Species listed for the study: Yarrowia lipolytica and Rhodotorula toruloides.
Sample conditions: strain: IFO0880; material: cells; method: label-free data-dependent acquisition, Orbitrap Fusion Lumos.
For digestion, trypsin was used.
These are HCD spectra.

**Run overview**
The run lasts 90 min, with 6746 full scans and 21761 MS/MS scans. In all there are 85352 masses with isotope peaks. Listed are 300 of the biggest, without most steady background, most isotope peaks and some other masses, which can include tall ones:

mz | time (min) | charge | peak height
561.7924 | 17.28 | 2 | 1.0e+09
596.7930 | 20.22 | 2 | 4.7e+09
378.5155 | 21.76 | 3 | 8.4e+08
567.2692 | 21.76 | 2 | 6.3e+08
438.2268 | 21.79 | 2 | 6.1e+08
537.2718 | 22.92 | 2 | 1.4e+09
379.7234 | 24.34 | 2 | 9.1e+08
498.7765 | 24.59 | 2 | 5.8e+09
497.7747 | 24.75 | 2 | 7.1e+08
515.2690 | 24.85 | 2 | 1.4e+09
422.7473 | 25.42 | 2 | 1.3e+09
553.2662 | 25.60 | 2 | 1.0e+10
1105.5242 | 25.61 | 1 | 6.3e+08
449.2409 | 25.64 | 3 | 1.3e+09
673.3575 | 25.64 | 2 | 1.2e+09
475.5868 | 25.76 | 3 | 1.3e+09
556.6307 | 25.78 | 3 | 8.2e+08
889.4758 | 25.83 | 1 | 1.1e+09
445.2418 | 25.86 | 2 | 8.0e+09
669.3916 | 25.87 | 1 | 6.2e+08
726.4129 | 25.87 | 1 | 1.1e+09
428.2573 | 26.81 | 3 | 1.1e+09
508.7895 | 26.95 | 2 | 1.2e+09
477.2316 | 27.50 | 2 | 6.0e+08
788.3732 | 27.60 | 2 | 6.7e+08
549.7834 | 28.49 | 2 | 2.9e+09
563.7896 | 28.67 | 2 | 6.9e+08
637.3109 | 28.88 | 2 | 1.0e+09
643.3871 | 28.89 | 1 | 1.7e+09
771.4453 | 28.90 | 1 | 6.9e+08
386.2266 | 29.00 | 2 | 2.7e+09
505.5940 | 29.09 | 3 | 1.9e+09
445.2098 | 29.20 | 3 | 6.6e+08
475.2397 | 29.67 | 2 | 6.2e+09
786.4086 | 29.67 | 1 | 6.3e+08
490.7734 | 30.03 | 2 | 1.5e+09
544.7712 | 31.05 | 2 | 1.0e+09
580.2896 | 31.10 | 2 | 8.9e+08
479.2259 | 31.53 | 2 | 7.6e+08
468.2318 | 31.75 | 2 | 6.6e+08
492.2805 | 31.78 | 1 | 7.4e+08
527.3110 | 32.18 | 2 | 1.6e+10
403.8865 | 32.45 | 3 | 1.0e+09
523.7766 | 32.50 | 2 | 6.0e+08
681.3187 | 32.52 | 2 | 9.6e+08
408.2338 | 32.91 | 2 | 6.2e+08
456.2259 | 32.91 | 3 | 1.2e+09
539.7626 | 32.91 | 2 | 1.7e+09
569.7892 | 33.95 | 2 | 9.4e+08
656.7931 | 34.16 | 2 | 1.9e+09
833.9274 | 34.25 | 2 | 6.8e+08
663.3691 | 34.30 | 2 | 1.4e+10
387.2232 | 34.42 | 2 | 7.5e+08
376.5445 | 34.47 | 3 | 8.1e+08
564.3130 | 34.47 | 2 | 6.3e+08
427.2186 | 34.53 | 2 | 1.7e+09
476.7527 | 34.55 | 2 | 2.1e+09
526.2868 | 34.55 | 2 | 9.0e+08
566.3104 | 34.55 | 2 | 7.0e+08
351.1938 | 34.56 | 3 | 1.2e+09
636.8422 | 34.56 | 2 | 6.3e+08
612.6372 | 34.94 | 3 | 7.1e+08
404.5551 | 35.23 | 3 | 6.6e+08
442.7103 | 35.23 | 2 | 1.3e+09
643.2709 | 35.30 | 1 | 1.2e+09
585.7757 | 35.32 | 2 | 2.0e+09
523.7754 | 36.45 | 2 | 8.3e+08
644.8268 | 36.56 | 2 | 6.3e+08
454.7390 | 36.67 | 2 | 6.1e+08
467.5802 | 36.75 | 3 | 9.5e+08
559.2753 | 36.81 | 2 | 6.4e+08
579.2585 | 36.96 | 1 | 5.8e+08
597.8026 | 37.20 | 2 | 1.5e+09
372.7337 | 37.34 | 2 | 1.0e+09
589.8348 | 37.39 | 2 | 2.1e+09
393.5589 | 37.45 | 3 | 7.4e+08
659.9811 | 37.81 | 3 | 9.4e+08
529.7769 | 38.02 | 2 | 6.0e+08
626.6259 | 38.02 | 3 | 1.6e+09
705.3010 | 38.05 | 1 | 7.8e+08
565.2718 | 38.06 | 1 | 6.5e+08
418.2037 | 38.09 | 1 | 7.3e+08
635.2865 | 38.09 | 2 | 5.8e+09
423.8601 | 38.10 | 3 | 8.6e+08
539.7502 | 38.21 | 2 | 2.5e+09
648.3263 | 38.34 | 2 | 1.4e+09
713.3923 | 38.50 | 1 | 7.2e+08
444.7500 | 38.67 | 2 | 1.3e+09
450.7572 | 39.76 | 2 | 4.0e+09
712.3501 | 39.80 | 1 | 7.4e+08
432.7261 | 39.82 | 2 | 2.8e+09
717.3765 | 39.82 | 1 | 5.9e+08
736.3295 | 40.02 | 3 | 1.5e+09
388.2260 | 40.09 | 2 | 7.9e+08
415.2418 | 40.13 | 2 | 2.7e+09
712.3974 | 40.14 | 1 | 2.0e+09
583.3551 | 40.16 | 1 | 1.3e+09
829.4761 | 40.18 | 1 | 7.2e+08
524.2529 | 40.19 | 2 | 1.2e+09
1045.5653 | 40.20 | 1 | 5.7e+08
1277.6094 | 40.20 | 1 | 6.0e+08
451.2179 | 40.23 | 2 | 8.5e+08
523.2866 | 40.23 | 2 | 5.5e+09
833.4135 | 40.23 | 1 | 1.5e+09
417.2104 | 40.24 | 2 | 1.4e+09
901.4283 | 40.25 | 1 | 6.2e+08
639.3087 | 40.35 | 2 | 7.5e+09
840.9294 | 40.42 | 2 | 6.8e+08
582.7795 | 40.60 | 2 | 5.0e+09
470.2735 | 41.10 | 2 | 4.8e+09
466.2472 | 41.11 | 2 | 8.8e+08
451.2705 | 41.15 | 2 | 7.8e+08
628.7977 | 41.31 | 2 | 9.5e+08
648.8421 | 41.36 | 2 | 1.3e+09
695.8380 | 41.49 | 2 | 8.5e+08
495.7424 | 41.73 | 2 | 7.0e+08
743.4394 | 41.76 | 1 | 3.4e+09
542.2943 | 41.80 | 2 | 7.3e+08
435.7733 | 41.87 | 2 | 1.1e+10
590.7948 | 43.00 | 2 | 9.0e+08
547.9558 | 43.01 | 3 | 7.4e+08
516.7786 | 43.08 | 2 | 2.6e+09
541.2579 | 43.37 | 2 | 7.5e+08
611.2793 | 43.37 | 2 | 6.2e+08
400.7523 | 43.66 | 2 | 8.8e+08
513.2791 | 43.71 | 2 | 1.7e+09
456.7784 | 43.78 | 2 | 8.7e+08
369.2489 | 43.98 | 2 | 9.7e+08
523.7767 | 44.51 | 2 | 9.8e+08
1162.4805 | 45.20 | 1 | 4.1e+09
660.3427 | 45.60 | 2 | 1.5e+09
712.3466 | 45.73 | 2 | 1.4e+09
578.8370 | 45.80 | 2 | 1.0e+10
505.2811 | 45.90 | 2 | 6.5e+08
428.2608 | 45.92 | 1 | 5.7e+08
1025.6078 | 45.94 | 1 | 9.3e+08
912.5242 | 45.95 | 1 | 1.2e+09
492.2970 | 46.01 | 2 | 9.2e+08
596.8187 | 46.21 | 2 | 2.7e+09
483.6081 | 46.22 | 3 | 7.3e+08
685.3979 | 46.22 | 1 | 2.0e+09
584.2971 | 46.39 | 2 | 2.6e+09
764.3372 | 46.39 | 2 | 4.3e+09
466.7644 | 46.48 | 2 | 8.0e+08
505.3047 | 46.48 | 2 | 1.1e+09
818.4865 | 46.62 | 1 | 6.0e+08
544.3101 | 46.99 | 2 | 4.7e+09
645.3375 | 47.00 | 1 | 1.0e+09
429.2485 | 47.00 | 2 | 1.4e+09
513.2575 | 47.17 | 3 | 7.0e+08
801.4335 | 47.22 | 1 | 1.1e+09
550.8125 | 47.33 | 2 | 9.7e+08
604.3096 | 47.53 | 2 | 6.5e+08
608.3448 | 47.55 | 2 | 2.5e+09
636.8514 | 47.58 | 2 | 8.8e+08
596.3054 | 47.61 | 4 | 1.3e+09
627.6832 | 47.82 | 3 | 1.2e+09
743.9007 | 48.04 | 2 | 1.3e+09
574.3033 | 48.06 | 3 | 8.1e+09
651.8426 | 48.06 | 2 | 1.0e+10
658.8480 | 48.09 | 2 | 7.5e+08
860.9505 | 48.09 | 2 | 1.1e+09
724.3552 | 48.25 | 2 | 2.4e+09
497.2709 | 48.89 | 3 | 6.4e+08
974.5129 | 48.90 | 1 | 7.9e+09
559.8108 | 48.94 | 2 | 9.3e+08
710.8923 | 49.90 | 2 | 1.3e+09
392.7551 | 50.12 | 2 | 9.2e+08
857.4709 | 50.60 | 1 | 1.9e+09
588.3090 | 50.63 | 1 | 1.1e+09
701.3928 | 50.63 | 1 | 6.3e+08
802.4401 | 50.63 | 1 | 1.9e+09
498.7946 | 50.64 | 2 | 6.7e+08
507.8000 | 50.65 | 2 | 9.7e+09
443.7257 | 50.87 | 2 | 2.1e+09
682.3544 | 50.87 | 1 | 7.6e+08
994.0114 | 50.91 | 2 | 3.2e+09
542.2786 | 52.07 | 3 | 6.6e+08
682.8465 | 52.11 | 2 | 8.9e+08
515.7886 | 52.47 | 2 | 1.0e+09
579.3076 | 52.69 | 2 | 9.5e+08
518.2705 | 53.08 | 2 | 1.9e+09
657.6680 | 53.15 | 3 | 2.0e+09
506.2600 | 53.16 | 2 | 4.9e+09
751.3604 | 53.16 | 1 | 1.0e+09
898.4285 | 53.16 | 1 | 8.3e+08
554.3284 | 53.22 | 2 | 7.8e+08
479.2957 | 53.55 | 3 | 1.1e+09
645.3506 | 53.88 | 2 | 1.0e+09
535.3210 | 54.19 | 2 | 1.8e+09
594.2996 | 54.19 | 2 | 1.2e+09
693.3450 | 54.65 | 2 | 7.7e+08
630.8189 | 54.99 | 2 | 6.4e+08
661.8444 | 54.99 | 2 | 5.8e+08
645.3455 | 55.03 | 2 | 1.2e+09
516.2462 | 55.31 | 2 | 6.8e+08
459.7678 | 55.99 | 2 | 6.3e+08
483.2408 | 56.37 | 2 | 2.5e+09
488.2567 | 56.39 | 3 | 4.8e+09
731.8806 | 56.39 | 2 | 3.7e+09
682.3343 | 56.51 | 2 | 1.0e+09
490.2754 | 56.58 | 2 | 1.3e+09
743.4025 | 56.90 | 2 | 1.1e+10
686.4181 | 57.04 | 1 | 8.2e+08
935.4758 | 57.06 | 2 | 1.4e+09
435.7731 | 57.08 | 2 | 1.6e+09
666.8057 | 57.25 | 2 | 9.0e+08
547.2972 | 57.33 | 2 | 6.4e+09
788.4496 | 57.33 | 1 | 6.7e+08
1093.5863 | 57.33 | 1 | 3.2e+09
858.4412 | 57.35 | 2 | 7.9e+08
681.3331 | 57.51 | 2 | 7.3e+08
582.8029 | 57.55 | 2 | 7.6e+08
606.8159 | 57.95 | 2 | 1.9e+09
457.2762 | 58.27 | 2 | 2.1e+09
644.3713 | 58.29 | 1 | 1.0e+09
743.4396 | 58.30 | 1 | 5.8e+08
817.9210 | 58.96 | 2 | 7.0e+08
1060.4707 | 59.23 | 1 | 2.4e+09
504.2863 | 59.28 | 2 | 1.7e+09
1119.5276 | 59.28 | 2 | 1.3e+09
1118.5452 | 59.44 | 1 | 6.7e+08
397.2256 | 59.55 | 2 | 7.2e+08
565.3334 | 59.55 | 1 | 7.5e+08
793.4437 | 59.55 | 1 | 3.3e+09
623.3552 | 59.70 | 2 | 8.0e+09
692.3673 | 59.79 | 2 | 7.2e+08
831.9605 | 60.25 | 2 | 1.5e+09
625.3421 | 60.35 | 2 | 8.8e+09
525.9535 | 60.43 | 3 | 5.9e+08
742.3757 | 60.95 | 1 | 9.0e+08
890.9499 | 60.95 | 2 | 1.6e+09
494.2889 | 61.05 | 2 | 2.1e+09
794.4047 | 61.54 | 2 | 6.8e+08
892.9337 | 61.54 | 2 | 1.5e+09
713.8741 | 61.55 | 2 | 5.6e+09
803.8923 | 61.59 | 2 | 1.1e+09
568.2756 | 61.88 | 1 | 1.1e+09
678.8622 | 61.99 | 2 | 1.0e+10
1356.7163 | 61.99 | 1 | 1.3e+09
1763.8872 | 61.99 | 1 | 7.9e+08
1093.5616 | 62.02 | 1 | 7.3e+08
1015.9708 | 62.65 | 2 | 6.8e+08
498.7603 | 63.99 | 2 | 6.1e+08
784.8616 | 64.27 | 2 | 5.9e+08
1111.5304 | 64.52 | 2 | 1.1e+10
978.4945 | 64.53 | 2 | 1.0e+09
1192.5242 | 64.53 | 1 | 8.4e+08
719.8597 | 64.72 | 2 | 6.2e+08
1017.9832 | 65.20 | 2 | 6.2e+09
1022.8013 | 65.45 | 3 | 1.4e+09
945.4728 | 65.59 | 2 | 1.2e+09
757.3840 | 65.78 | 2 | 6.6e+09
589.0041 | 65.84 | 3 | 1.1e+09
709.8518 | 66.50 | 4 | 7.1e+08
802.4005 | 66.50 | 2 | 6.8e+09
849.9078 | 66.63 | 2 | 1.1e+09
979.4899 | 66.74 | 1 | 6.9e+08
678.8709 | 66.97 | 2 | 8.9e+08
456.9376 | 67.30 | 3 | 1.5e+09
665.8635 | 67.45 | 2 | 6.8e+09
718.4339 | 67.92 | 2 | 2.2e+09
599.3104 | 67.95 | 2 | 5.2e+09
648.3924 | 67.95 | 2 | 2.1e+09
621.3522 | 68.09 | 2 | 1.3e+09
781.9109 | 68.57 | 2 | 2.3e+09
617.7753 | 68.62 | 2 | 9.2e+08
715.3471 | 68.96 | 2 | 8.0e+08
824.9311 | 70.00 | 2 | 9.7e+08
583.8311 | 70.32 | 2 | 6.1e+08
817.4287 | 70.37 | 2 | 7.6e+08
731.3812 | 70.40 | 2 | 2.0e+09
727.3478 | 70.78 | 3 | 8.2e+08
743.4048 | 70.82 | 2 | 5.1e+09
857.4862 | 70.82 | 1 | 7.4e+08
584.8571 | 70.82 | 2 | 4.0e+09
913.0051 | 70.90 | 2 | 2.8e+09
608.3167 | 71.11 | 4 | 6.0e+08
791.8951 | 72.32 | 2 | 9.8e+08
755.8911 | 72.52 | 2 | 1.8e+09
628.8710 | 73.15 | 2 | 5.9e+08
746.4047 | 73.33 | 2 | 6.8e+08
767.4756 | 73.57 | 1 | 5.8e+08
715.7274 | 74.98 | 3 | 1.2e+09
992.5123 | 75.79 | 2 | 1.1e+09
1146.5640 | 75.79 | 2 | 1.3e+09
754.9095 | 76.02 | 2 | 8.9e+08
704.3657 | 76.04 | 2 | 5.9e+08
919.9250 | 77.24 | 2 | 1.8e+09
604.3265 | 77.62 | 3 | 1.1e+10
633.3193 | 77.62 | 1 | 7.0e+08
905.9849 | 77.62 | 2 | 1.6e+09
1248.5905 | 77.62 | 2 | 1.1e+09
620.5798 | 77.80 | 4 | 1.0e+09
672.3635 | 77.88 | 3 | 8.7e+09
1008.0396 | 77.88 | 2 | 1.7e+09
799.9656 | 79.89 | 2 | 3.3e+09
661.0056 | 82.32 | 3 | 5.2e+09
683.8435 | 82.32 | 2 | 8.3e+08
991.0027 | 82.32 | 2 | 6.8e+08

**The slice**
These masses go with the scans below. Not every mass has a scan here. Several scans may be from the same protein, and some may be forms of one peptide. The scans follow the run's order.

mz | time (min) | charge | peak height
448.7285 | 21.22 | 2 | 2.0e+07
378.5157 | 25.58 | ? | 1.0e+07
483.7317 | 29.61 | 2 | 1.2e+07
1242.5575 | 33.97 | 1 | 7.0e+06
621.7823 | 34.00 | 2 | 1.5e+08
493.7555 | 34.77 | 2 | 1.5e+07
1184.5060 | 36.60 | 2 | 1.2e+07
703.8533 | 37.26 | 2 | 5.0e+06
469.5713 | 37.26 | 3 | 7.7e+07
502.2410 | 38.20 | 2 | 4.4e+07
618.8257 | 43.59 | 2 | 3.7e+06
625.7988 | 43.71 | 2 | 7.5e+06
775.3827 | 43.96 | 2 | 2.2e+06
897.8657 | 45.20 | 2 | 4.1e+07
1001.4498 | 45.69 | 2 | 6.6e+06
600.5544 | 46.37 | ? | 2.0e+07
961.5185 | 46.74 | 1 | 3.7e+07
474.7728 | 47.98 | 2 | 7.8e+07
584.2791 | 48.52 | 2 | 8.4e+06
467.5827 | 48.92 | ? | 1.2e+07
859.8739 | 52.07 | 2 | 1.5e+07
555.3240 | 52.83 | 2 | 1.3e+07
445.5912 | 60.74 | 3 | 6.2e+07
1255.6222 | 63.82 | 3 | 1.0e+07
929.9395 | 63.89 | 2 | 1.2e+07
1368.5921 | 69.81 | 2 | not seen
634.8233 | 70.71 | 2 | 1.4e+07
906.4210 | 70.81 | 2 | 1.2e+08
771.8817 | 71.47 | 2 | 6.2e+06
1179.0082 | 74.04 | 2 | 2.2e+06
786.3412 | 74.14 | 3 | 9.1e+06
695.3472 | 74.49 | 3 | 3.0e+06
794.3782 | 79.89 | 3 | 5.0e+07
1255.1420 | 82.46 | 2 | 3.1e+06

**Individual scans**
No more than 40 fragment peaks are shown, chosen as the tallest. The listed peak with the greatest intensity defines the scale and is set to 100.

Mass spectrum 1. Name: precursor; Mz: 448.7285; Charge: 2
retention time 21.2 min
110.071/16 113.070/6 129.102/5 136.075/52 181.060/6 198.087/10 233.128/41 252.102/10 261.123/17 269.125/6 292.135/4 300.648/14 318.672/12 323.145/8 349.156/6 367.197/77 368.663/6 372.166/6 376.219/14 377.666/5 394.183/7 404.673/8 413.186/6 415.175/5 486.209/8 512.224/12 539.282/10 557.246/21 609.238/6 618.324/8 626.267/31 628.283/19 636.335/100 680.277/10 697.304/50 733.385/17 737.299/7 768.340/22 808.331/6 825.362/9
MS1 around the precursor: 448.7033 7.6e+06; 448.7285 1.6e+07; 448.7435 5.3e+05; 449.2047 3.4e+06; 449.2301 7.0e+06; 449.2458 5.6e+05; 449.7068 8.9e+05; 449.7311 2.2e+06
Identified fragments: 129.102 is y1-H2O, 136.075 is immonium Y, 233.128 is a2, 261.123 is b2, 318.672 is y5^2, 367.197 is y6^2, 376.219 is y3, 539.282 is y4, 618.324 is y5-H2O, 636.335 is y5, 733.385 is y6
Interpretation: YPPYTQK (70%)

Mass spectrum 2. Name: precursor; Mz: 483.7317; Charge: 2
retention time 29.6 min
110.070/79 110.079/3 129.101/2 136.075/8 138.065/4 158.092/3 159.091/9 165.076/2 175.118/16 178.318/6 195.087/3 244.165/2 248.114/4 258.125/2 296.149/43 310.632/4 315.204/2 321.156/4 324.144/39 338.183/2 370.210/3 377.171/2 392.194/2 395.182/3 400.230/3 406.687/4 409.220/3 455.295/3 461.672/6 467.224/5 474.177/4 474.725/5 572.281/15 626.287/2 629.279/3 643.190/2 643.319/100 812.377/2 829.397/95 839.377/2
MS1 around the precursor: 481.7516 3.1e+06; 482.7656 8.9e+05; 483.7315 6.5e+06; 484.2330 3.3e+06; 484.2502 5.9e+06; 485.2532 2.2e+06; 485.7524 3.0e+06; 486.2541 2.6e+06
Identified fragments: 110.070 is immonium H, 136.075 is immonium Y, 158.092 is y1-NH3, 159.091 is immonium W, 175.118 is y1, 258.125 is int. WA, 296.149 is a2, 321.156 is y2-NH3, 324.144 is b2, 338.183 is y2, 377.171 is b3-H2O, 392.194 is y3-NH3, 395.182 is b3, 406.687 is y6-NH3^2, 409.220 is y3, 474.725 is precursor-H2O^2, 572.281 is y4, 626.287 is y5-NH3, 629.279 is b5, 643.319 is y5, 812.377 is y6-NH3, 829.397 is y6
Interpretation: HWAYAYR (99%)

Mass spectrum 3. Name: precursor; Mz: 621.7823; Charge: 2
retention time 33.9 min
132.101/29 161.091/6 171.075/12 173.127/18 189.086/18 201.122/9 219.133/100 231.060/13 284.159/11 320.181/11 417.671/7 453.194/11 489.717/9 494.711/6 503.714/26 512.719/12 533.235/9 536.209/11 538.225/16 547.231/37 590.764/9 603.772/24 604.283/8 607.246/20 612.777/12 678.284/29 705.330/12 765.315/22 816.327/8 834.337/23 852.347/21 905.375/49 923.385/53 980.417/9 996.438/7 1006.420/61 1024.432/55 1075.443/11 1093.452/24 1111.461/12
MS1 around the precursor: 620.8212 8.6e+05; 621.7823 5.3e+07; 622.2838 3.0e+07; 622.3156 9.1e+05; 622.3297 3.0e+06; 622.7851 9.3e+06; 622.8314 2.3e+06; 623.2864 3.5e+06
Identified fragments: 132.101 is y1, 161.091 is int. TS-CO, 171.075 is int. TS-H2O, 189.086 is int. TS, 201.122 is y2-H2O, 219.133 is y2, 231.060 is b2, 320.181 is y3, 417.671 is b9-H2O^2, 453.194 is b10-H2O^2, 503.714 is b11-H2O^2, 512.719 is b11^2, 536.209 is b5, 547.231 is b12-H2O^2, 607.246 is b6, 612.777 is precursor-H2O^2, 678.284 is b7, 765.315 is b8, 834.337 is b9-H2O, 852.347 is b9, 905.375 is b10-H2O, 923.385 is b10, 996.438 is a11, 1006.420 is b11-H2O, 1024.432 is b11, 1093.452 is b12-H2O, 1111.461 is b12
Interpretation: DDAPHAASSATSL (99%)

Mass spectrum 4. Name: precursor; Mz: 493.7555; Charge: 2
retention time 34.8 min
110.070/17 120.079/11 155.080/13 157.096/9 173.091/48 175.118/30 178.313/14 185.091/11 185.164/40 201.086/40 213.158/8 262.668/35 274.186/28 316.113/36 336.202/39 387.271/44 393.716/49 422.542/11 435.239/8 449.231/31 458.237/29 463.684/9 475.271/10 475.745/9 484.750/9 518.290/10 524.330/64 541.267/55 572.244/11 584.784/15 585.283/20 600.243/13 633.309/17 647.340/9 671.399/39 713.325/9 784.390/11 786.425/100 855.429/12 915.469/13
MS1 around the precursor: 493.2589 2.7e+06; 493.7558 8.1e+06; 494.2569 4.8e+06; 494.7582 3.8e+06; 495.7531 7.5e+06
Identified fragments: 110.070 is immonium H, 120.079 is immonium F, 173.091 is a2, 175.118 is y1, 185.164 is int. IV-CO, 201.086 is b2, 213.158 is int. IV, 262.668 is y4^2, 274.186 is y2, 316.113 is b3, 336.202 is y5^2, 387.271 is y3, 393.716 is y6^2, 449.231 is y7-H2O^2, 458.237 is y7^2, 484.750 is precursor-H2O^2, 524.330 is y4, 572.244 is a5, 600.243 is b5, 671.399 is y5, 713.325 is b6, 786.425 is y6, 915.469 is y7
Interpretation: AEDFHIVR (99%)

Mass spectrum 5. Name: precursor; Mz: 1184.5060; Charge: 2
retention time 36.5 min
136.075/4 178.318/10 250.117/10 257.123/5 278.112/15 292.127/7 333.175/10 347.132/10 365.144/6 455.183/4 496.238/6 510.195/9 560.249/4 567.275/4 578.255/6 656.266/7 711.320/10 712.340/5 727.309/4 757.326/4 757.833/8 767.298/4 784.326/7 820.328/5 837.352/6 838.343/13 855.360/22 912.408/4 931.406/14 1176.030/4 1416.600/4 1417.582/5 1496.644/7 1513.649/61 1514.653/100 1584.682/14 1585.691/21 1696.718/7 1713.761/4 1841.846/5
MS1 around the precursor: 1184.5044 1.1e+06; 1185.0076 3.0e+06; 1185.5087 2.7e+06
Identified fragments: 136.075 is immonium Y, 250.117 is a2, 257.123 is int. QQ, 278.112 is b2, 292.127 is int. YQ, 333.175 is y3, 347.132 is b3-H2O, 365.144 is b3, 455.183 is int. PGGNE, 496.238 is y4, 510.195 is b4-H2O, 567.275 is y5, 656.266 is b5, 711.320 is y7, 757.326 is y15^2, 757.833 is y15^2 M+1, 767.298 is b6-NH3, 784.326 is b6, 837.352 is b7-H2O, 838.343 is b7-NH3, 855.360 is b7, 931.406 is y9, 1416.600 is y14, 1496.644 is y15-NH3, 1513.649 is y15, 1514.653 is y15 M+1, 1584.682 is y16, 1585.691 is y16 M+1
Interpretation: NYSYQQAPGGNEQGYGSAYGEK (99%)

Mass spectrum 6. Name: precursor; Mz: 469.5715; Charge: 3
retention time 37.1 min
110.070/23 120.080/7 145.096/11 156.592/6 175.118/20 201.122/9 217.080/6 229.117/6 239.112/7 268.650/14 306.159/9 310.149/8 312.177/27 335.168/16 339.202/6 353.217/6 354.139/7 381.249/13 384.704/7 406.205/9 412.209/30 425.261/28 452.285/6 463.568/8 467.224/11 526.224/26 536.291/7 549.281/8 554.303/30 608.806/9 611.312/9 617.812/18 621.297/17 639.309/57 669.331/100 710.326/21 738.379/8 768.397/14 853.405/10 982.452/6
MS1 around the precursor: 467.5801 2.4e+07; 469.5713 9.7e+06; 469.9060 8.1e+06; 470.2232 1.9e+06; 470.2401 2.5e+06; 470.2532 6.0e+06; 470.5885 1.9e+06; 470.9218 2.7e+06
Identified fragments: 110.070 is immonium H, 145.096 is a2, 156.592 is y2^2, 175.118 is y1, 201.122 is int. DL-CO, 217.080 is int. TD, 229.117 is int. DL, 239.112 is int. HT, 268.650 is y4-H2O^2, 310.149 is b3, 312.177 is y2, 335.168 is y5^2, 354.139 is int. HTD, 384.704 is y6^2, 412.209 is y10^3, 425.261 is y3, 463.568 is precursor-H2O^3, 467.224 is int. HTDL, 526.224 is b5, 536.291 is y4-H2O, 549.281 is y9^2, 554.303 is y4, 608.806 is y10-H2O^2, 611.312 is a6, 617.812 is y10^2, 621.297 is b6-H2O, 639.309 is b6, 669.331 is y5, 738.379 is b7, 768.397 is y6, 853.405 is b8, 982.452 is b9
Interpretation: TAHTDLVDELHR (99%)

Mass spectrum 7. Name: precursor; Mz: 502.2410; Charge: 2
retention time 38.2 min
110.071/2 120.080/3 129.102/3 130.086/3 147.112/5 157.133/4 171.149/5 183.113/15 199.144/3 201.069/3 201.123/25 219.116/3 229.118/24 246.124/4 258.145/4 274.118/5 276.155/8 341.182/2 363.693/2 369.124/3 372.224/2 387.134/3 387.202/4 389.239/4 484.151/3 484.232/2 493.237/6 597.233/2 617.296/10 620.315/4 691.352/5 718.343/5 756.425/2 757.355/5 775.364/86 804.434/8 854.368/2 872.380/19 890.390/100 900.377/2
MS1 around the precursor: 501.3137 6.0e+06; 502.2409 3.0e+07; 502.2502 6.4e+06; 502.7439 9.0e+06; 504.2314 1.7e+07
Identified fragments: 129.102 is y1-H2O, 130.086 is y1-NH3, 147.112 is y1, 201.123 is a2, 229.118 is b2, 258.145 is a3, 276.155 is y2, 369.124 is int. GTC[+125.0477]-H2O, 387.134 is int. GTC[+125.0477], 389.239 is y3, 493.237 is precursor-H2O^2, 597.233 is b5-H2O, 617.296 is y4, 718.343 is y5, 757.355 is y6-H2O, 775.364 is y6, 872.380 is y7-H2O, 890.390 is y7
Interpretation: LDGTC[+125.0477]IEK (99%)

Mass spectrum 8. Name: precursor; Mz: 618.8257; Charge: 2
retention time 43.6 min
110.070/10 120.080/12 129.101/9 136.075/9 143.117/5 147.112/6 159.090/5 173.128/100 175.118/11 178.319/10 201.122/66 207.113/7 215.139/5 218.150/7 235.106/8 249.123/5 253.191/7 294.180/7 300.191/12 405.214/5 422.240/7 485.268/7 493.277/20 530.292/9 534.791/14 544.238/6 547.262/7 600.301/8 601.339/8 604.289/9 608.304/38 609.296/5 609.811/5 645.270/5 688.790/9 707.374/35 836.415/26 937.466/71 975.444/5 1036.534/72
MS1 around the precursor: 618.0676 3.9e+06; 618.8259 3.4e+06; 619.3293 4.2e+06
Identified fragments: 120.080 is immonium F, 129.101 is y1-H2O, 147.112 is y1, 173.128 is a2, 201.122 is b2, 294.180 is y2, 300.191 is b3, 405.214 is y3-NH3, 422.240 is y3, 493.277 is y4, 608.304 is y5, 609.811 is precursor-H2O^2, 707.374 is y6, 836.415 is y7, 937.466 is y8, 1036.534 is y9
Interpretation: TVVTEVN[+0.9840]AQFK (99%)

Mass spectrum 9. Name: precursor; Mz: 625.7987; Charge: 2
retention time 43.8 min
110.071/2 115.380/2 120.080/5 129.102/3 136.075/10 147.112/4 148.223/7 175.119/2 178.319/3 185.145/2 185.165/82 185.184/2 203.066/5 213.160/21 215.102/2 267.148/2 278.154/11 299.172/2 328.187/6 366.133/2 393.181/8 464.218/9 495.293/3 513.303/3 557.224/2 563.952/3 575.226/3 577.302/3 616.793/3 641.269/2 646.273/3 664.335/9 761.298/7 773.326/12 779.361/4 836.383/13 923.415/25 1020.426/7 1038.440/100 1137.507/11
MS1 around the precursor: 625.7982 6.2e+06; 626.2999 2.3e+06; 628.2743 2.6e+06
Identified fragments: 129.102 is y1-H2O, 147.112 is y1, 185.165 is a2, 203.066 is int. DS, 213.160 is b2, 215.102 is int. VD, 278.154 is y2, 328.187 is b3, 393.181 is y3, 464.218 is y4, 577.302 is y5, 616.793 is precursor-H2O^2, 664.335 is y6, 779.361 is y7, 836.383 is y8, 923.415 is y9, 1020.426 is y10-H2O, 1038.440 is y10, 1137.507 is y11
Interpretation: LVDSGDSLADMK (99%)

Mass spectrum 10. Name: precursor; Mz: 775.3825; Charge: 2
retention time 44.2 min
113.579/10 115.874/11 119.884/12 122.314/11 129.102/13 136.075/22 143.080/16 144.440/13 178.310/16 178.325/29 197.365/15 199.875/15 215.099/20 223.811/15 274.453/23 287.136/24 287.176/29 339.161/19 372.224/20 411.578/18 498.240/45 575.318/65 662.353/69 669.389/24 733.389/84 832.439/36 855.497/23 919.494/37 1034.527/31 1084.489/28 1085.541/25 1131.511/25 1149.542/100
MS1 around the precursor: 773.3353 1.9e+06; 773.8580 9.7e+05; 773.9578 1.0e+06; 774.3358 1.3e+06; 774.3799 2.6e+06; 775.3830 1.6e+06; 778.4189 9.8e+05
Identified fragments: 129.102 is y1-H2O, 143.080 is b2, 287.136 is b4, 575.318 is y5, 662.353 is y6, 669.389 is y7-CH4SO, 733.389 is y7, 855.497 is y9-CH4SO, 919.494 is y9, 1034.527 is y10, 1085.541 is y11-CH4SO, 1149.542 is y11
Interpretation: AASGIDDSVASPAM[+15.9949]IK picked at isotope +1 (95%)

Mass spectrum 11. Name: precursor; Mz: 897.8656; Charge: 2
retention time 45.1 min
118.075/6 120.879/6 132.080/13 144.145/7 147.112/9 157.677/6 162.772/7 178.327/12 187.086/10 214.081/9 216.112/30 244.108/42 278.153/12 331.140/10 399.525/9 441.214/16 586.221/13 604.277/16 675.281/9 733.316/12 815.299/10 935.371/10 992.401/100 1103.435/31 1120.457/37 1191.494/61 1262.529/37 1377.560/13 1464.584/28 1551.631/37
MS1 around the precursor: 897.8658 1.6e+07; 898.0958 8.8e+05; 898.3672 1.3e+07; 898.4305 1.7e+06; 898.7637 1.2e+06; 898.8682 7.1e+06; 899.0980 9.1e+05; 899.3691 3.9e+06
Identified fragments: 147.112 is y1, 216.112 is a2, 244.108 is b2, 278.153 is y2, 331.140 is b3, 441.214 is y3, 586.221 is b6-H2O, 604.277 is y4, 675.281 is b7, 733.316 is y5, 935.371 is y7, 992.401 is y8, 1103.435 is y9-NH3, 1120.457 is y9, 1191.494 is y10, 1262.529 is y11, 1377.560 is y12, 1464.584 is y13, 1551.631 is y14
Interpretation: GWSSDAAQGSDEYYMK (99%)

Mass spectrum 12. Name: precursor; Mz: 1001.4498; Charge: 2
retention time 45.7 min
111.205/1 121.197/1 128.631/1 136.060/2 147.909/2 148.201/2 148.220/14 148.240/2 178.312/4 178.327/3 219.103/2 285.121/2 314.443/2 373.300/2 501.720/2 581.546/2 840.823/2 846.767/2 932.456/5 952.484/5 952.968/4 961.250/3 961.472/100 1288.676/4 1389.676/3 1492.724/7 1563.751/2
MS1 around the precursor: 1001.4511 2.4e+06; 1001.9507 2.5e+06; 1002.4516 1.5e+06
Identified fragments: nothing assigned
Interpretation: not identified

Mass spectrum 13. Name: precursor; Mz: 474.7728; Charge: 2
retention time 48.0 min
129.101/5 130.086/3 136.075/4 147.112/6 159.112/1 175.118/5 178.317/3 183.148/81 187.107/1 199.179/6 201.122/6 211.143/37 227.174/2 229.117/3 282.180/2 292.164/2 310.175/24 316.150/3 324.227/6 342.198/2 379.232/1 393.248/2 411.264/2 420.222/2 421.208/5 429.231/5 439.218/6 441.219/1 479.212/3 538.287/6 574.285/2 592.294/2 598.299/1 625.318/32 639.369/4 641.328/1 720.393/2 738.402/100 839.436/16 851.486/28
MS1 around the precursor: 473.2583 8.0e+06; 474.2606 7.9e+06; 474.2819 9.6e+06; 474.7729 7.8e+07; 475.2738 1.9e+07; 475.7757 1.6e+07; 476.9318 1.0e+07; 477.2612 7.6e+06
Identified fragments: 129.101 is y1-H2O, 130.086 is y1-NH3, 136.075 is immonium Y, 147.112 is y1, 159.112 is int. SV-CO, 183.148 is a2, 187.107 is int. SV, 199.179 is int. II-CO, 201.122 is int. IS, 211.143 is b2, 227.174 is int. II, 229.117 is int. VE, 292.164 is y2-H2O, 310.175 is y2, 316.150 is int. SVE, 324.227 is b3, 393.248 is b4-H2O, 411.264 is b4, 421.208 is y3-H2O, 429.231 is int. ISVE, 439.218 is y3, 479.212 is int. SVEY, 538.287 is y4, 625.318 is y5, 639.369 is b6, 720.393 is y6-H2O, 738.402 is y6, 851.486 is y7
Interpretation: PIISVEYK (90%)

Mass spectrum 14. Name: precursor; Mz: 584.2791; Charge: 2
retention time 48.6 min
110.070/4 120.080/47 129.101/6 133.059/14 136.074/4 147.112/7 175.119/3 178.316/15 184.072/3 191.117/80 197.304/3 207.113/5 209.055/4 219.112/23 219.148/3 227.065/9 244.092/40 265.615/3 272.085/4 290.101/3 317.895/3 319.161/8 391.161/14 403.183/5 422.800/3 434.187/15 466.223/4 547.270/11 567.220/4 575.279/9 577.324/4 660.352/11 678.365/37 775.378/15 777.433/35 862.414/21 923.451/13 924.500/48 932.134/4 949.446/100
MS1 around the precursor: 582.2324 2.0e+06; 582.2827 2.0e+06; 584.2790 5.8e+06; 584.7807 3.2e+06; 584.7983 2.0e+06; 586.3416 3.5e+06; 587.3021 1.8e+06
Identified fragments: 120.080 is immonium F, 129.101 is y1-H2O, 147.112 is y1, 191.117 is a2, 219.112 is b2, 319.161 is y3, 403.183 is int. SSDL, 434.187 is y4, 466.223 is y9-H2O^2, 547.270 is y5, 575.279 is precursor-H2O^2, 660.352 is y6, 775.378 is y7, 862.414 is y8, 949.446 is y9
Interpretation: AFSSDLIDGDK (99%)
Apparently also in the isolation window: DQFVTTELSK (2+, m/z 584.30): 244.092 is b2, 391.161 is b3, 678.365 is y6, 777.433 is y7, 924.500 is y8

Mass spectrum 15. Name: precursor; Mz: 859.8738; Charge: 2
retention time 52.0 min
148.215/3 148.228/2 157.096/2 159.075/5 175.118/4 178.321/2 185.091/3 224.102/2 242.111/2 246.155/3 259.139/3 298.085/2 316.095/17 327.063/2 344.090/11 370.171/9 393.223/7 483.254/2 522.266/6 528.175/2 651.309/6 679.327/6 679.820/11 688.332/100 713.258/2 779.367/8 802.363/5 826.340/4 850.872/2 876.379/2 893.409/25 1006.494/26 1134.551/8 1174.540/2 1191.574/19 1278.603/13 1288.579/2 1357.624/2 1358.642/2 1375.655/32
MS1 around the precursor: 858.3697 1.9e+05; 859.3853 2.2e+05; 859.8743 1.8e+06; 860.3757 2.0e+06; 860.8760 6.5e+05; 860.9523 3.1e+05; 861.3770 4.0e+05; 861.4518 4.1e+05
Identified fragments: 157.096 is int. PS-CO, 175.118 is y1, 185.091 is int. PS, 224.102 is int. PSG-H2O, 242.111 is int. PSG, 246.155 is y2, 316.095 is a2, 344.090 is b2, 370.171 is int. PSGQ, 393.223 is y3, 483.254 is int. PSGQL, 522.266 is y4, 528.175 is b4, 651.309 is y5, 679.327 is y12-H2O^2, 679.820 is y12-NH3^2, 688.332 is y12^2, 713.258 is b6, 779.367 is y6, 802.363 is y13^2, 826.340 is b7, 850.872 is precursor-H2O^2, 876.379 is y7-NH3, 893.409 is y7, 1006.494 is y8, 1134.551 is y9, 1174.540 is y10-NH3, 1191.574 is y10, 1278.603 is y11, 1358.642 is y12-NH3, 1375.655 is y12
Interpretation: DC[+125.0477]PSGQLNQEEFAR (99%)

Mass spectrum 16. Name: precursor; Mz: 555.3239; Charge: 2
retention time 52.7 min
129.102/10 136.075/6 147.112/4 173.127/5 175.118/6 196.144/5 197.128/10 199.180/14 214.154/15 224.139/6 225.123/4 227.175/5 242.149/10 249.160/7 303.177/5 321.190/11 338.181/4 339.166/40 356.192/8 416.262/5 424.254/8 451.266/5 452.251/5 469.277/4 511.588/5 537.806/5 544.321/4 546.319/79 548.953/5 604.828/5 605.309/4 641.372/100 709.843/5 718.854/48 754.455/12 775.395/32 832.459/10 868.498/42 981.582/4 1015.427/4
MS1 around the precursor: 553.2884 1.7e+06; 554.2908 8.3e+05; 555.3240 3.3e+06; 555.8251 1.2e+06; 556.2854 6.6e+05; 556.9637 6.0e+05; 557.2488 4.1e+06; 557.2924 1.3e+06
Identified fragments: 175.118 is y1, 214.154 is a2, 224.139 is b2-H2O, 225.123 is b2-NH3, 242.149 is b2, 303.177 is y2, 321.190 is y5^2, 338.181 is b3-H2O, 339.166 is b3-NH3, 356.192 is b3, 416.262 is y3, 451.266 is b4-H2O, 452.251 is b4-NH3, 469.277 is b4, 544.321 is y4, 546.319 is precursor-H2O^2, 641.372 is y5, 754.455 is y6, 868.498 is y7, 981.582 is y8
Interpretation: QLNLPQIQR (99%)

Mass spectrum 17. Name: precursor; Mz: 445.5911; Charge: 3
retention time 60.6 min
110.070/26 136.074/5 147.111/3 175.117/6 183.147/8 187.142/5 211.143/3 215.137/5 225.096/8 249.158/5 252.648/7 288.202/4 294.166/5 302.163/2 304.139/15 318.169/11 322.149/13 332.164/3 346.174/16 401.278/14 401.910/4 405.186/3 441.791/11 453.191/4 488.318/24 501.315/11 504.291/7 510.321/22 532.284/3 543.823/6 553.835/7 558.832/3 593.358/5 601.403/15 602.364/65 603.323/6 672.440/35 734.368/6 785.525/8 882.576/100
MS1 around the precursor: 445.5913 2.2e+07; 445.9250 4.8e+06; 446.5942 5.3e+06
Identified fragments: 110.070 is immonium H, 175.117 is y1, 183.147 is int. PI-CO, 211.143 is int. PI, 225.096 is int. SH, 288.202 is y2, 304.139 is int. PSH-H2O, 322.149 is int. PSH, 332.164 is b6^2, 401.910 is y11^3, 441.791 is y8^2, 453.191 is b4, 488.318 is y4, 501.315 is y9-H2O^2, 510.321 is y9^2, 532.284 is int. PSHPI, 553.835 is y10^2, 593.358 is y11-H2O^2, 601.403 is y5, 602.364 is y11^2, 603.323 is int. PSHPIA, 672.440 is y6, 734.368 is b7, 785.525 is y7, 882.576 is y8
Interpretation: MPSHPIALSLIR (99%)

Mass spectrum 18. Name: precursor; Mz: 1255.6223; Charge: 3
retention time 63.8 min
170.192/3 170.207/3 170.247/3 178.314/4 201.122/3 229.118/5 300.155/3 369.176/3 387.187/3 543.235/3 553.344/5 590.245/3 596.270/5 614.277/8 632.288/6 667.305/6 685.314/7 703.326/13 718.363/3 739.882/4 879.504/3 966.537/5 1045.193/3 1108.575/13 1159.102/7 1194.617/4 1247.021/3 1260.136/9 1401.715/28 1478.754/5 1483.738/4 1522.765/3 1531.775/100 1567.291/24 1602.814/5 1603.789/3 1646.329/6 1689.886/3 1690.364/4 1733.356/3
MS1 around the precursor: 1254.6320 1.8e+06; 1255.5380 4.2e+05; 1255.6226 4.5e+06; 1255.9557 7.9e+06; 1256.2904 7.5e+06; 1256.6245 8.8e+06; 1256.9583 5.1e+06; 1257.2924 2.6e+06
Identified fragments: 201.122 is a2, 229.118 is b2, 300.155 is b3, 369.176 is b4-H2O, 387.187 is b4, 553.344 is y5, 614.277 is b7-H2O, 632.288 is b7, 685.314 is b8-H2O, 703.326 is b8, 739.882 is y15^2, 879.504 is y9, 966.537 is y10, 1108.575 is y23^2, 1159.102 is y24^2, 1194.617 is y25^2, 1260.136 is y26^2, 1401.715 is y29^2, 1478.754 is y15, 1522.765 is y31-H2O^2, 1531.775 is y31^2, 1567.291 is y32^2, 1602.814 is y33^2, 1646.329 is y34^2, 1733.356 is y36^2
Interpretation: DLASSSAAPYPSVMATPARPSSAAPATNESPASAPPLAR (90%)

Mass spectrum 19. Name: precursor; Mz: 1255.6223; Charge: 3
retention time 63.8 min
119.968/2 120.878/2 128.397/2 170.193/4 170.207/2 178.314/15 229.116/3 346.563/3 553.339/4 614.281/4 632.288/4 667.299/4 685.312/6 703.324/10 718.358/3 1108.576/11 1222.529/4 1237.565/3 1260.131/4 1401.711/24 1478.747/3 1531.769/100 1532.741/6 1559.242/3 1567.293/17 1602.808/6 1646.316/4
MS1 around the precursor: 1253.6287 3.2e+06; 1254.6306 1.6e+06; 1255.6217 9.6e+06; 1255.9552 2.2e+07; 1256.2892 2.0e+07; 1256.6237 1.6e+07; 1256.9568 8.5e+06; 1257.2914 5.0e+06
Same precursor as scan 18 and at about the same time. Shared peaks include that scan's y15, y23^2, y26^2, y29^2, y31^2, y32^2, y33^2 and y34^2.
Identified fragments: 229.116 is b2, 553.339 is y5, 614.281 is b7-H2O, 632.288 is b7, 685.312 is b8-H2O, 703.324 is b8, 1108.576 is y23^2, 1260.131 is y26^2, 1401.711 is y29^2, 1478.747 is y15, 1531.769 is y31^2, 1532.741 is y16-NH3, 1567.293 is y32^2, 1602.808 is y33^2, 1646.316 is y34^2
Interpretation: DLASSSAAPYPSVMATPARPSSAAPATNESPASAPPLAR (90%)

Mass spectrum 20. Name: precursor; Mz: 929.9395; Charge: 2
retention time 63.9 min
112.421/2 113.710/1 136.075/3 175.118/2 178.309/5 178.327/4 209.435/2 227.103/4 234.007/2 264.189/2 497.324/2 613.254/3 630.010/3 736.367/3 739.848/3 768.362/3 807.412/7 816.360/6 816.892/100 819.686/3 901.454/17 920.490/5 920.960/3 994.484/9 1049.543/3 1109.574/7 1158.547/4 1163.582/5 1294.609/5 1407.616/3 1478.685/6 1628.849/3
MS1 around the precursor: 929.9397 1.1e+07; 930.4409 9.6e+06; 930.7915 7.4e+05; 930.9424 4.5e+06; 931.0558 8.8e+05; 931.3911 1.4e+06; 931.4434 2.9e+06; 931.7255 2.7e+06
Identified fragments: 175.118 is y1, 227.103 is b2, 736.367 is y7, 739.848 is y14^2, 768.362 is y15^2, 807.412 is y8, 816.892 is y16^2, 920.490 is y9, 1049.543 is y10, 1163.582 is y11, 1294.609 is y12, 1478.685 is y14
Interpretation: PEPGPSMNELASNAFAAR (99%)

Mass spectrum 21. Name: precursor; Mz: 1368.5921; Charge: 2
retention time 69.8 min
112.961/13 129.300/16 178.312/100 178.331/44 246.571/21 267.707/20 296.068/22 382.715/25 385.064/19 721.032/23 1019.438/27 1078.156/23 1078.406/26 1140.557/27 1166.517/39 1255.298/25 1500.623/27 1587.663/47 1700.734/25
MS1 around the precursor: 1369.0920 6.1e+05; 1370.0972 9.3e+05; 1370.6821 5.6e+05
Identified fragments: 1019.438 is y9, 1166.517 is y10, 1500.623 is y13, 1587.663 is y14, 1700.734 is y15
Interpretation: WAGELGSGDYLSNGYFSSEDQNSPR (60%)

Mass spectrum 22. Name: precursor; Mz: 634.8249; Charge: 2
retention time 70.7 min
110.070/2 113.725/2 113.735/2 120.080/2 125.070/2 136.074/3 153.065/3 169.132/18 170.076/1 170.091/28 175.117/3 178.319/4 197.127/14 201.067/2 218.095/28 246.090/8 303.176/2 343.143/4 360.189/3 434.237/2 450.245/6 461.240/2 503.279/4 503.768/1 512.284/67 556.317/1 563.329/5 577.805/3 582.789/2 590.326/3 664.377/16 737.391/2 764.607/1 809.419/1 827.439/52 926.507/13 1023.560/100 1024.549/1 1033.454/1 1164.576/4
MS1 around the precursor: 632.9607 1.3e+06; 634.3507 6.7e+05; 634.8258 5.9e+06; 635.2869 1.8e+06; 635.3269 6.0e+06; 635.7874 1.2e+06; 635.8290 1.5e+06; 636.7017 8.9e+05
Identified fragments: 120.080 is immonium F, 136.074 is immonium Y, 169.132 is int. PV-CO, 175.117 is y1, 197.127 is int. PV, 218.095 is a2, 246.090 is b2, 303.176 is y2, 343.143 is b3, 360.189 is int. PVY, 450.245 is y3, 461.240 is int. PVYT, 503.279 is y8-H2O^2, 503.768 is y8-NH3^2, 512.284 is y8^2, 563.329 is y4, 577.805 is y9^2, 664.377 is y5, 827.439 is y6, 926.507 is y7, 1023.560 is y8
Interpretation: NMPVYTLFQR (99%)

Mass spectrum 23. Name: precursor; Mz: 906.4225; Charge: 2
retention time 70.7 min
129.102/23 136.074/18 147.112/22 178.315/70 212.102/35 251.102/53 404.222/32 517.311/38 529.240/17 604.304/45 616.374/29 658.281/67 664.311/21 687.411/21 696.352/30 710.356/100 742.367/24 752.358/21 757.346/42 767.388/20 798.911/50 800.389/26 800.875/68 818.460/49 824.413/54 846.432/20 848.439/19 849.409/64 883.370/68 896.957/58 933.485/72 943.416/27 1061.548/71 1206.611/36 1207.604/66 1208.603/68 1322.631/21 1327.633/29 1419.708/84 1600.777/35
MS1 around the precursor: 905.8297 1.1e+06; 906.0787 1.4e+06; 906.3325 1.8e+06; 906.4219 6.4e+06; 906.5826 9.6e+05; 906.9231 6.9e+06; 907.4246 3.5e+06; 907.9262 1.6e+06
Identified fragments: 136.074 is immonium Y, 251.102 is a2, 404.222 is y4, 517.311 is y5, 616.374 is y6, 687.411 is y7, 710.356 is y13^2, 767.388 is y14^2, 818.460 is y8, 933.485 is y9, 1061.548 is y10, 1208.603 is y11, 1322.631 is y12, 1419.708 is y13
Interpretation: DYNPNFQDMAVLGATR (99%)

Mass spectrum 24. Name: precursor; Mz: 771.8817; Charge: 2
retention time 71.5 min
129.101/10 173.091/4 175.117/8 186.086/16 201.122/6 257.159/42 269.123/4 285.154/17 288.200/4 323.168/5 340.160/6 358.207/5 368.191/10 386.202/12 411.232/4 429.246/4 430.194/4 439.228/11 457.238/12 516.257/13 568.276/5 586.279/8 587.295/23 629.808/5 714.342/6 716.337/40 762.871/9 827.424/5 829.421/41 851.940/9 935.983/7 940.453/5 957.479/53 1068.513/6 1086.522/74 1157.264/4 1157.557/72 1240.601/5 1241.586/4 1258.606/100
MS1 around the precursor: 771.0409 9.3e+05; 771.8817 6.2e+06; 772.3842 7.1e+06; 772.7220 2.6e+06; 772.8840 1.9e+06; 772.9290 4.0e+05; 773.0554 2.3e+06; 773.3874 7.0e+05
Identified fragments: 173.091 is int. TA, 175.117 is y1, 186.086 is b3, 201.122 is int. VT, 257.159 is a4, 285.154 is b4, 288.200 is y2, 358.207 is a5, 368.191 is b5-H2O, 386.202 is b5, 429.246 is a6, 430.194 is int. TAEQ, 439.228 is b6-H2O, 457.238 is b6, 516.257 is y3, 568.276 is b7-H2O, 586.279 is b7, 587.295 is y4, 629.808 is y10^2, 714.342 is b8, 716.337 is y5, 762.871 is precursor-H2O^2, 827.424 is b9, 829.421 is y6, 940.453 is y7-NH3, 957.479 is y7, 1068.513 is y8-H2O, 1086.522 is y8, 1157.557 is y9, 1240.601 is y10-H2O, 1241.586 is y10-NH3, 1258.606 is y10
Interpretation: AGGVTAEQIEAC[+125.0477]LR (99%)

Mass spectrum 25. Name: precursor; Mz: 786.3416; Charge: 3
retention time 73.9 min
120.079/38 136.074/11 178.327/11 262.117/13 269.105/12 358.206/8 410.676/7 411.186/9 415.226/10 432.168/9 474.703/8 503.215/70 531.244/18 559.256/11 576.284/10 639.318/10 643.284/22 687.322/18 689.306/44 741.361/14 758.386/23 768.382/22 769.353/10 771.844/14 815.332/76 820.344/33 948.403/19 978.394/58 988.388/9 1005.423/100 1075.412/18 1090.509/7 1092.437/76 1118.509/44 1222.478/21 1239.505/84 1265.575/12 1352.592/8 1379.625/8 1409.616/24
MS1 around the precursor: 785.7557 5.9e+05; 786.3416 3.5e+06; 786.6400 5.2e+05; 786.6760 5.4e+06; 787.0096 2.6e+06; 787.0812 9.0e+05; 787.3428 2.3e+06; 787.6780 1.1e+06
Identified fragments: 120.079 is immonium F, 136.074 is immonium Y, 262.117 is int. FN, 269.105 is b2, 358.206 is y3, 410.676 is b7^2, 415.226 is y4, 432.168 is b3, 474.703 is b8^2, 503.215 is b9^2, 643.284 is y5, 689.306 is b6, 771.844 is b13^2, 815.332 is y7, 820.344 is b7, 948.403 is b8, 978.394 is y8, 1005.423 is b9, 1075.412 is y9-NH3, 1090.509 is a10, 1092.437 is y9, 1118.509 is b10, 1222.478 is y10-NH3, 1239.505 is y10, 1265.575 is b11, 1352.592 is y11, 1379.625 is b12, 1409.616 is y12
Interpretation: HMYVTGMQGLFNYGDC[+125.0477]GPNK (99%)

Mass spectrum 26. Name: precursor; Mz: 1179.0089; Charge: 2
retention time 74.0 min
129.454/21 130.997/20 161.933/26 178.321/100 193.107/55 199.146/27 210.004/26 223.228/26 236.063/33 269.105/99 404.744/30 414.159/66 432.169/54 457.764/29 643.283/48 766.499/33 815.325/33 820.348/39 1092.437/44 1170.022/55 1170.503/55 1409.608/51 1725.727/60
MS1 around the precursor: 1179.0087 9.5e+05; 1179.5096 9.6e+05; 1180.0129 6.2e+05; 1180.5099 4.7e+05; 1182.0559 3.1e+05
Same neutral mass as scan 25, at another charge and at about the same time. Shared peaks include scan 25's b2, b3, b7, y5, y7, y9 and y12.
Identified fragments: 269.105 is b2, 414.159 is b3-H2O, 432.169 is b3, 643.283 is y5, 815.325 is y7, 820.348 is b7, 1092.437 is y9, 1409.608 is y12, 1725.727 is y15
Interpretation: HMYVTGMQGLFNYGDC[+125.0477]GPNK (90%)

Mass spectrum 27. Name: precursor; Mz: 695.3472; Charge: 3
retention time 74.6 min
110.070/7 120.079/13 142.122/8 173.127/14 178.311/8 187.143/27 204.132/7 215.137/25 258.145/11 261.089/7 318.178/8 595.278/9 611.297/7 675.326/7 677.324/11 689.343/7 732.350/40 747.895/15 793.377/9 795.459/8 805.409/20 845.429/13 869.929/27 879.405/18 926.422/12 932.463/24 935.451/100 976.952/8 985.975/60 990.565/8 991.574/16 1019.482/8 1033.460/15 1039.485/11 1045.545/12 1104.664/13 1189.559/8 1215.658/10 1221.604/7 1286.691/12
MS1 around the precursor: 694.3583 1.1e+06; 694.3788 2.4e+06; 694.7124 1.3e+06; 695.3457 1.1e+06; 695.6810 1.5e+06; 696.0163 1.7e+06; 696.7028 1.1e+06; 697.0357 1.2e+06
Identified fragments: 110.070 is immonium H, 187.143 is a2, 204.132 is y2, 215.137 is b2, 258.145 is int. SLG, 261.089 is int. ME, 318.178 is y3, 611.297 is b12-H2O^2, 675.326 is y6, 689.343 is precursor-H2O^3, 732.350 is y7, 747.895 is y15^2, 805.409 is y16^2, 845.429 is y8, 869.929 is y17^2, 932.463 is y9, 935.451 is y18^2, 985.975 is y19^2, 1039.485 is b10, 1045.545 is y10, 1215.658 is y12, 1221.604 is b12-H2O, 1286.691 is y13
Interpretation: LTMEDAHAGILSLGDELNGK (99%)

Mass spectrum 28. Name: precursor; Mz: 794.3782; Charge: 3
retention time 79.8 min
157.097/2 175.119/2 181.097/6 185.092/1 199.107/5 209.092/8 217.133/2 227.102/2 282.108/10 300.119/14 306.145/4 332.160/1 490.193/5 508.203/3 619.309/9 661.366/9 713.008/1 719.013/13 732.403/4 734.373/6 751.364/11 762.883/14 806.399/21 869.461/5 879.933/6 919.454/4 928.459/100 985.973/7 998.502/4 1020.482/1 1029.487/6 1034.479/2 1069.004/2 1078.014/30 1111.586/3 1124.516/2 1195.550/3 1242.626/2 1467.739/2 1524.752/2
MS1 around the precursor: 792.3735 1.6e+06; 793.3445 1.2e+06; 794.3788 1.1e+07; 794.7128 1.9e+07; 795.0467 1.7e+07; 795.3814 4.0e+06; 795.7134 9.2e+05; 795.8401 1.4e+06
Identified fragments: 157.097 is int. PS-CO, 175.119 is y1, 185.092 is int. PS, 199.107 is a2, 209.092 is b2-H2O, 227.102 is b2, 282.108 is int. PSD-H2O, 300.119 is int. PSD, 306.145 is b3-H2O, 332.160 is int. PFS, 508.203 is b5-H2O, 661.366 is y5, 719.013 is y19^3, 732.403 is y6, 734.373 is y12^2, 751.364 is y20^3, 762.883 is y13^2, 806.399 is y14^2, 869.461 is y7, 879.933 is y15^2, 919.454 is y16-H2O^2, 928.459 is y16^2, 985.973 is y17^2, 998.502 is y8, 1020.482 is y18-H2O^2, 1029.487 is y18^2, 1069.004 is y19-H2O^2, 1078.014 is y19^2, 1111.586 is y9, 1242.626 is y10, 1467.739 is y12, 1524.752 is y13
Interpretation: EPPSDPFSGPQMLEHAPLFER (99%)

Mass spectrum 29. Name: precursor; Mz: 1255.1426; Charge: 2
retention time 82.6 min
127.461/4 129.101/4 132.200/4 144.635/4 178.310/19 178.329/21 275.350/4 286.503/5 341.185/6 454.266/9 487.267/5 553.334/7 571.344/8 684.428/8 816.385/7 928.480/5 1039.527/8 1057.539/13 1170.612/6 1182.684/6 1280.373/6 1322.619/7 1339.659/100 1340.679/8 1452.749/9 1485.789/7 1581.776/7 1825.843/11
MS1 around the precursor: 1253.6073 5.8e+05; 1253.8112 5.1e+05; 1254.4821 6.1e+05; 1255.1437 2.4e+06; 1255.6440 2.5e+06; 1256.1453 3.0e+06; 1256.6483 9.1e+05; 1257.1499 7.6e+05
Identified fragments: 129.101 is y1-H2O, 341.185 is b4-H2O, 454.266 is b5-H2O, 553.334 is b6-H2O, 571.344 is b6, 684.428 is b7, 816.385 is y7, 1039.527 is b10-H2O, 1057.539 is b10, 1170.612 is b11, 1322.619 is y13-NH3, 1339.659 is y13, 1452.749 is y14, 1581.776 is y15, 1825.843 is y17
Interpretation: GSLTIVLDEEIPAGAQVYNTYGAK (90%)

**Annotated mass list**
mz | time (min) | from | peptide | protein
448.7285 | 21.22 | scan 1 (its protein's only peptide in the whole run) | YPPYTQK (uncertain) | Aldehyde dehydrogenase (A0A061BG46), if the peptide is right (rests on one peptide)
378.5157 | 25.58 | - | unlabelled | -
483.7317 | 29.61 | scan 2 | HWAYAYR | RHTO0S08e08856g1_1 (A0A061B218)
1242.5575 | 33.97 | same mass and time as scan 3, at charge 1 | DDAPHAASSATSL | a variant or close relative of protein-serine/threonine phosphatase (A0A511KKU1)
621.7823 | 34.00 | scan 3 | DDAPHAASSATSL | a variant or close relative of protein-serine/threonine phosphatase (A0A511KKU1)
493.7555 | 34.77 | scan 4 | AEDFHIVR | ATPase GET3 (A0A0K3CFQ0)
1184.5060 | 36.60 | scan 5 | NYSYQQAPGGNEQGYGSAYGEK | RHTO0S08e08856g1_1 (A0A061B218)
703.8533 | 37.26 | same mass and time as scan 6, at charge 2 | TAHTDLVDELHR | Glucosidase 2 subunit beta (A0A0K3CMZ7)
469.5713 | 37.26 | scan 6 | TAHTDLVDELHR | Glucosidase 2 subunit beta (A0A0K3CMZ7)
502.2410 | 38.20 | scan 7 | LDGTC[+125.0477]IEK | Glucosidase 2 subunit beta (A0A0K3CMZ7)
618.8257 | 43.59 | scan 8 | TVVTEVN[+0.9840]AQFK | ATPase GET3 (A0A0K3CFQ0)
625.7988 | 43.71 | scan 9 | LVDSGDSLADMK | protein-serine/threonine phosphatase (A0A511KKU1) (or a close relative)
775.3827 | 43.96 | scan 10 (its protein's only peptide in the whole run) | AASGIDDSVASPAM[+15.9949]IK picked at isotope +1 | Subtelomeric hrmA-associated cluster protein AFUB-079030/YDR124W-like helical bundle domain-containing protein (A0A0K3CI95) (rests on one peptide)
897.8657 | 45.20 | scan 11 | GWSSDAAQGSDEYYMK | Glucosidase 2 subunit beta (A0A0K3CMZ7)
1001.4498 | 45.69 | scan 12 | unlabelled | -
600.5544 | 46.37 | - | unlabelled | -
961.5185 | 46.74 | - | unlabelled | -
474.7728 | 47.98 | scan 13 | PIISVEYK | -
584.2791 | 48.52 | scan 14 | AFSSDLIDGDK | Putative cytoplasm protein (A0A2T0A4N2)
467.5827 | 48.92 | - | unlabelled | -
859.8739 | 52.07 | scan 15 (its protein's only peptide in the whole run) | DC[+125.0477]PSGQLNQEEFAR | Calcium-binding protein NCS-1 (A0A511KPB7) (rests on one peptide)
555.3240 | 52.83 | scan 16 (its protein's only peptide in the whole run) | QLNLPQIQR | RHTO0S06e05160g1_1 (A0A061AVX7) (rests on one peptide)
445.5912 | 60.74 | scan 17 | MPSHPIALSLIR | Threonylcarbamoyl-AMP synthase (A0A2S9ZWG7)
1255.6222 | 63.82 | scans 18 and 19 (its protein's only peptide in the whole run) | DLASSSAAPYPSVMATPARPSSAAPATNESPASAPPLAR | Subtelomeric hrmA-associated cluster protein AFUB-079030/YDR124W-like helical bundle domain-containing protein (A0A0K3CI95) (rests on one peptide)
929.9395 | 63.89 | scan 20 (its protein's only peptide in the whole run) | PEPGPSMNELASNAFAAR | BY PROTMAP: gi|342320129|gb|EGU12072.1| ENTH domain-containing protein [Rhodotorula glutinis ATCC 204091] (A0A0K3CG07) (rests on one peptide)
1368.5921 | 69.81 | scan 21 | WAGELGSGDYLSNGYFSSEDQNSPR (uncertain) | RHTO0S08e08856g1_1 (A0A061B218), if the peptide is right
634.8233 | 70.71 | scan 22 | NMPVYTLFQR | RHTO0S08e08856g1_1 (A0A061B218)
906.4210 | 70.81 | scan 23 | DYNPNFQDMAVLGATR | Glucosidase 2 subunit beta (A0A0K3CMZ7)
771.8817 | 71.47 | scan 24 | AGGVTAEQIEAC[+125.0477]LR | Threonylcarbamoyl-AMP synthase (A0A2S9ZWG7)
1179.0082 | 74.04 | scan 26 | HMYVTGMQGLFNYGDC[+125.0477]GPNK | RHTO0S08e08856g1_1 (A0A061B218)
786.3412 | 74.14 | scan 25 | HMYVTGMQGLFNYGDC[+125.0477]GPNK | RHTO0S08e08856g1_1 (A0A061B218)
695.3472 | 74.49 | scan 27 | LTMEDAHAGILSLGDELNGK | a variant or close relative of protein-serine/threonine phosphatase (A0A511KKU1)
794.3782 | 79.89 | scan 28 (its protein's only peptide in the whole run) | EPPSDPFSGPQMLEHAPLFER | Uncharacterized protein (A0A0K3CNK1) (rests on one peptide)
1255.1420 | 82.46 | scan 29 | GSLTIVLDEEIPAGAQVYNTYGAK | Putative cytoplasm protein (A0A2T0A4N2)

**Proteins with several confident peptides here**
- Scans 2, 5, 22, 25 and 26: 4 peptides of RHTO0S08e08856g1_1 (RHTO0S_08e08856g, A0A061B218). These scans cover residues 17-38, 238-244, 446-465 and 481-490 of its 810 residues. Scan 21 may belong here too.
- Scans 3, 9 and 27: 3 peptides of protein-serine/threonine phosphatase (Rt10032_c13g5019, A0A511KKU1) or of its close relatives.
- Scans 4 and 8: 2 peptides of ATPase GET3 (FGENESH: predicted gene_6.118, A0A0K3CFQ0). These scans cover residues 212-222 and 296-303 of its 337 residues.
- Scans 6, 7, 11 and 23: 4 peptides of Glucosidase 2 subunit beta (FGENESH: predicted gene_12.93, A0A0K3CMZ7). These scans cover residues 1195-1210, 1340-1351, 1376-1383 and 1416-1431 of its 1499 residues.
- Scans 10, 18 and 19: 2 peptides of Subtelomeric hrmA-associated cluster protein AFUB-079030/YDR124W-like helical bundle domain-containing protein (FGENESH: predicted gene_10.62, A0A0K3CI95). These scans cover residues 447-485 and 598-613 of its 1048 residues.
- Scans 14 and 29: 2 peptides of Putative cytoplasm protein (AAT19DRAFT_15732, A0A2T0A4N2). These scans cover residues 843-853 and 895-918 of its 1108 residues.
- Scans 17 and 24: 2 peptides of Threonylcarbamoyl-AMP synthase (AAT19DRAFT_11763, A0A2S9ZWG7). These scans cover residues 190-201 and 275-288 of its 518 residues.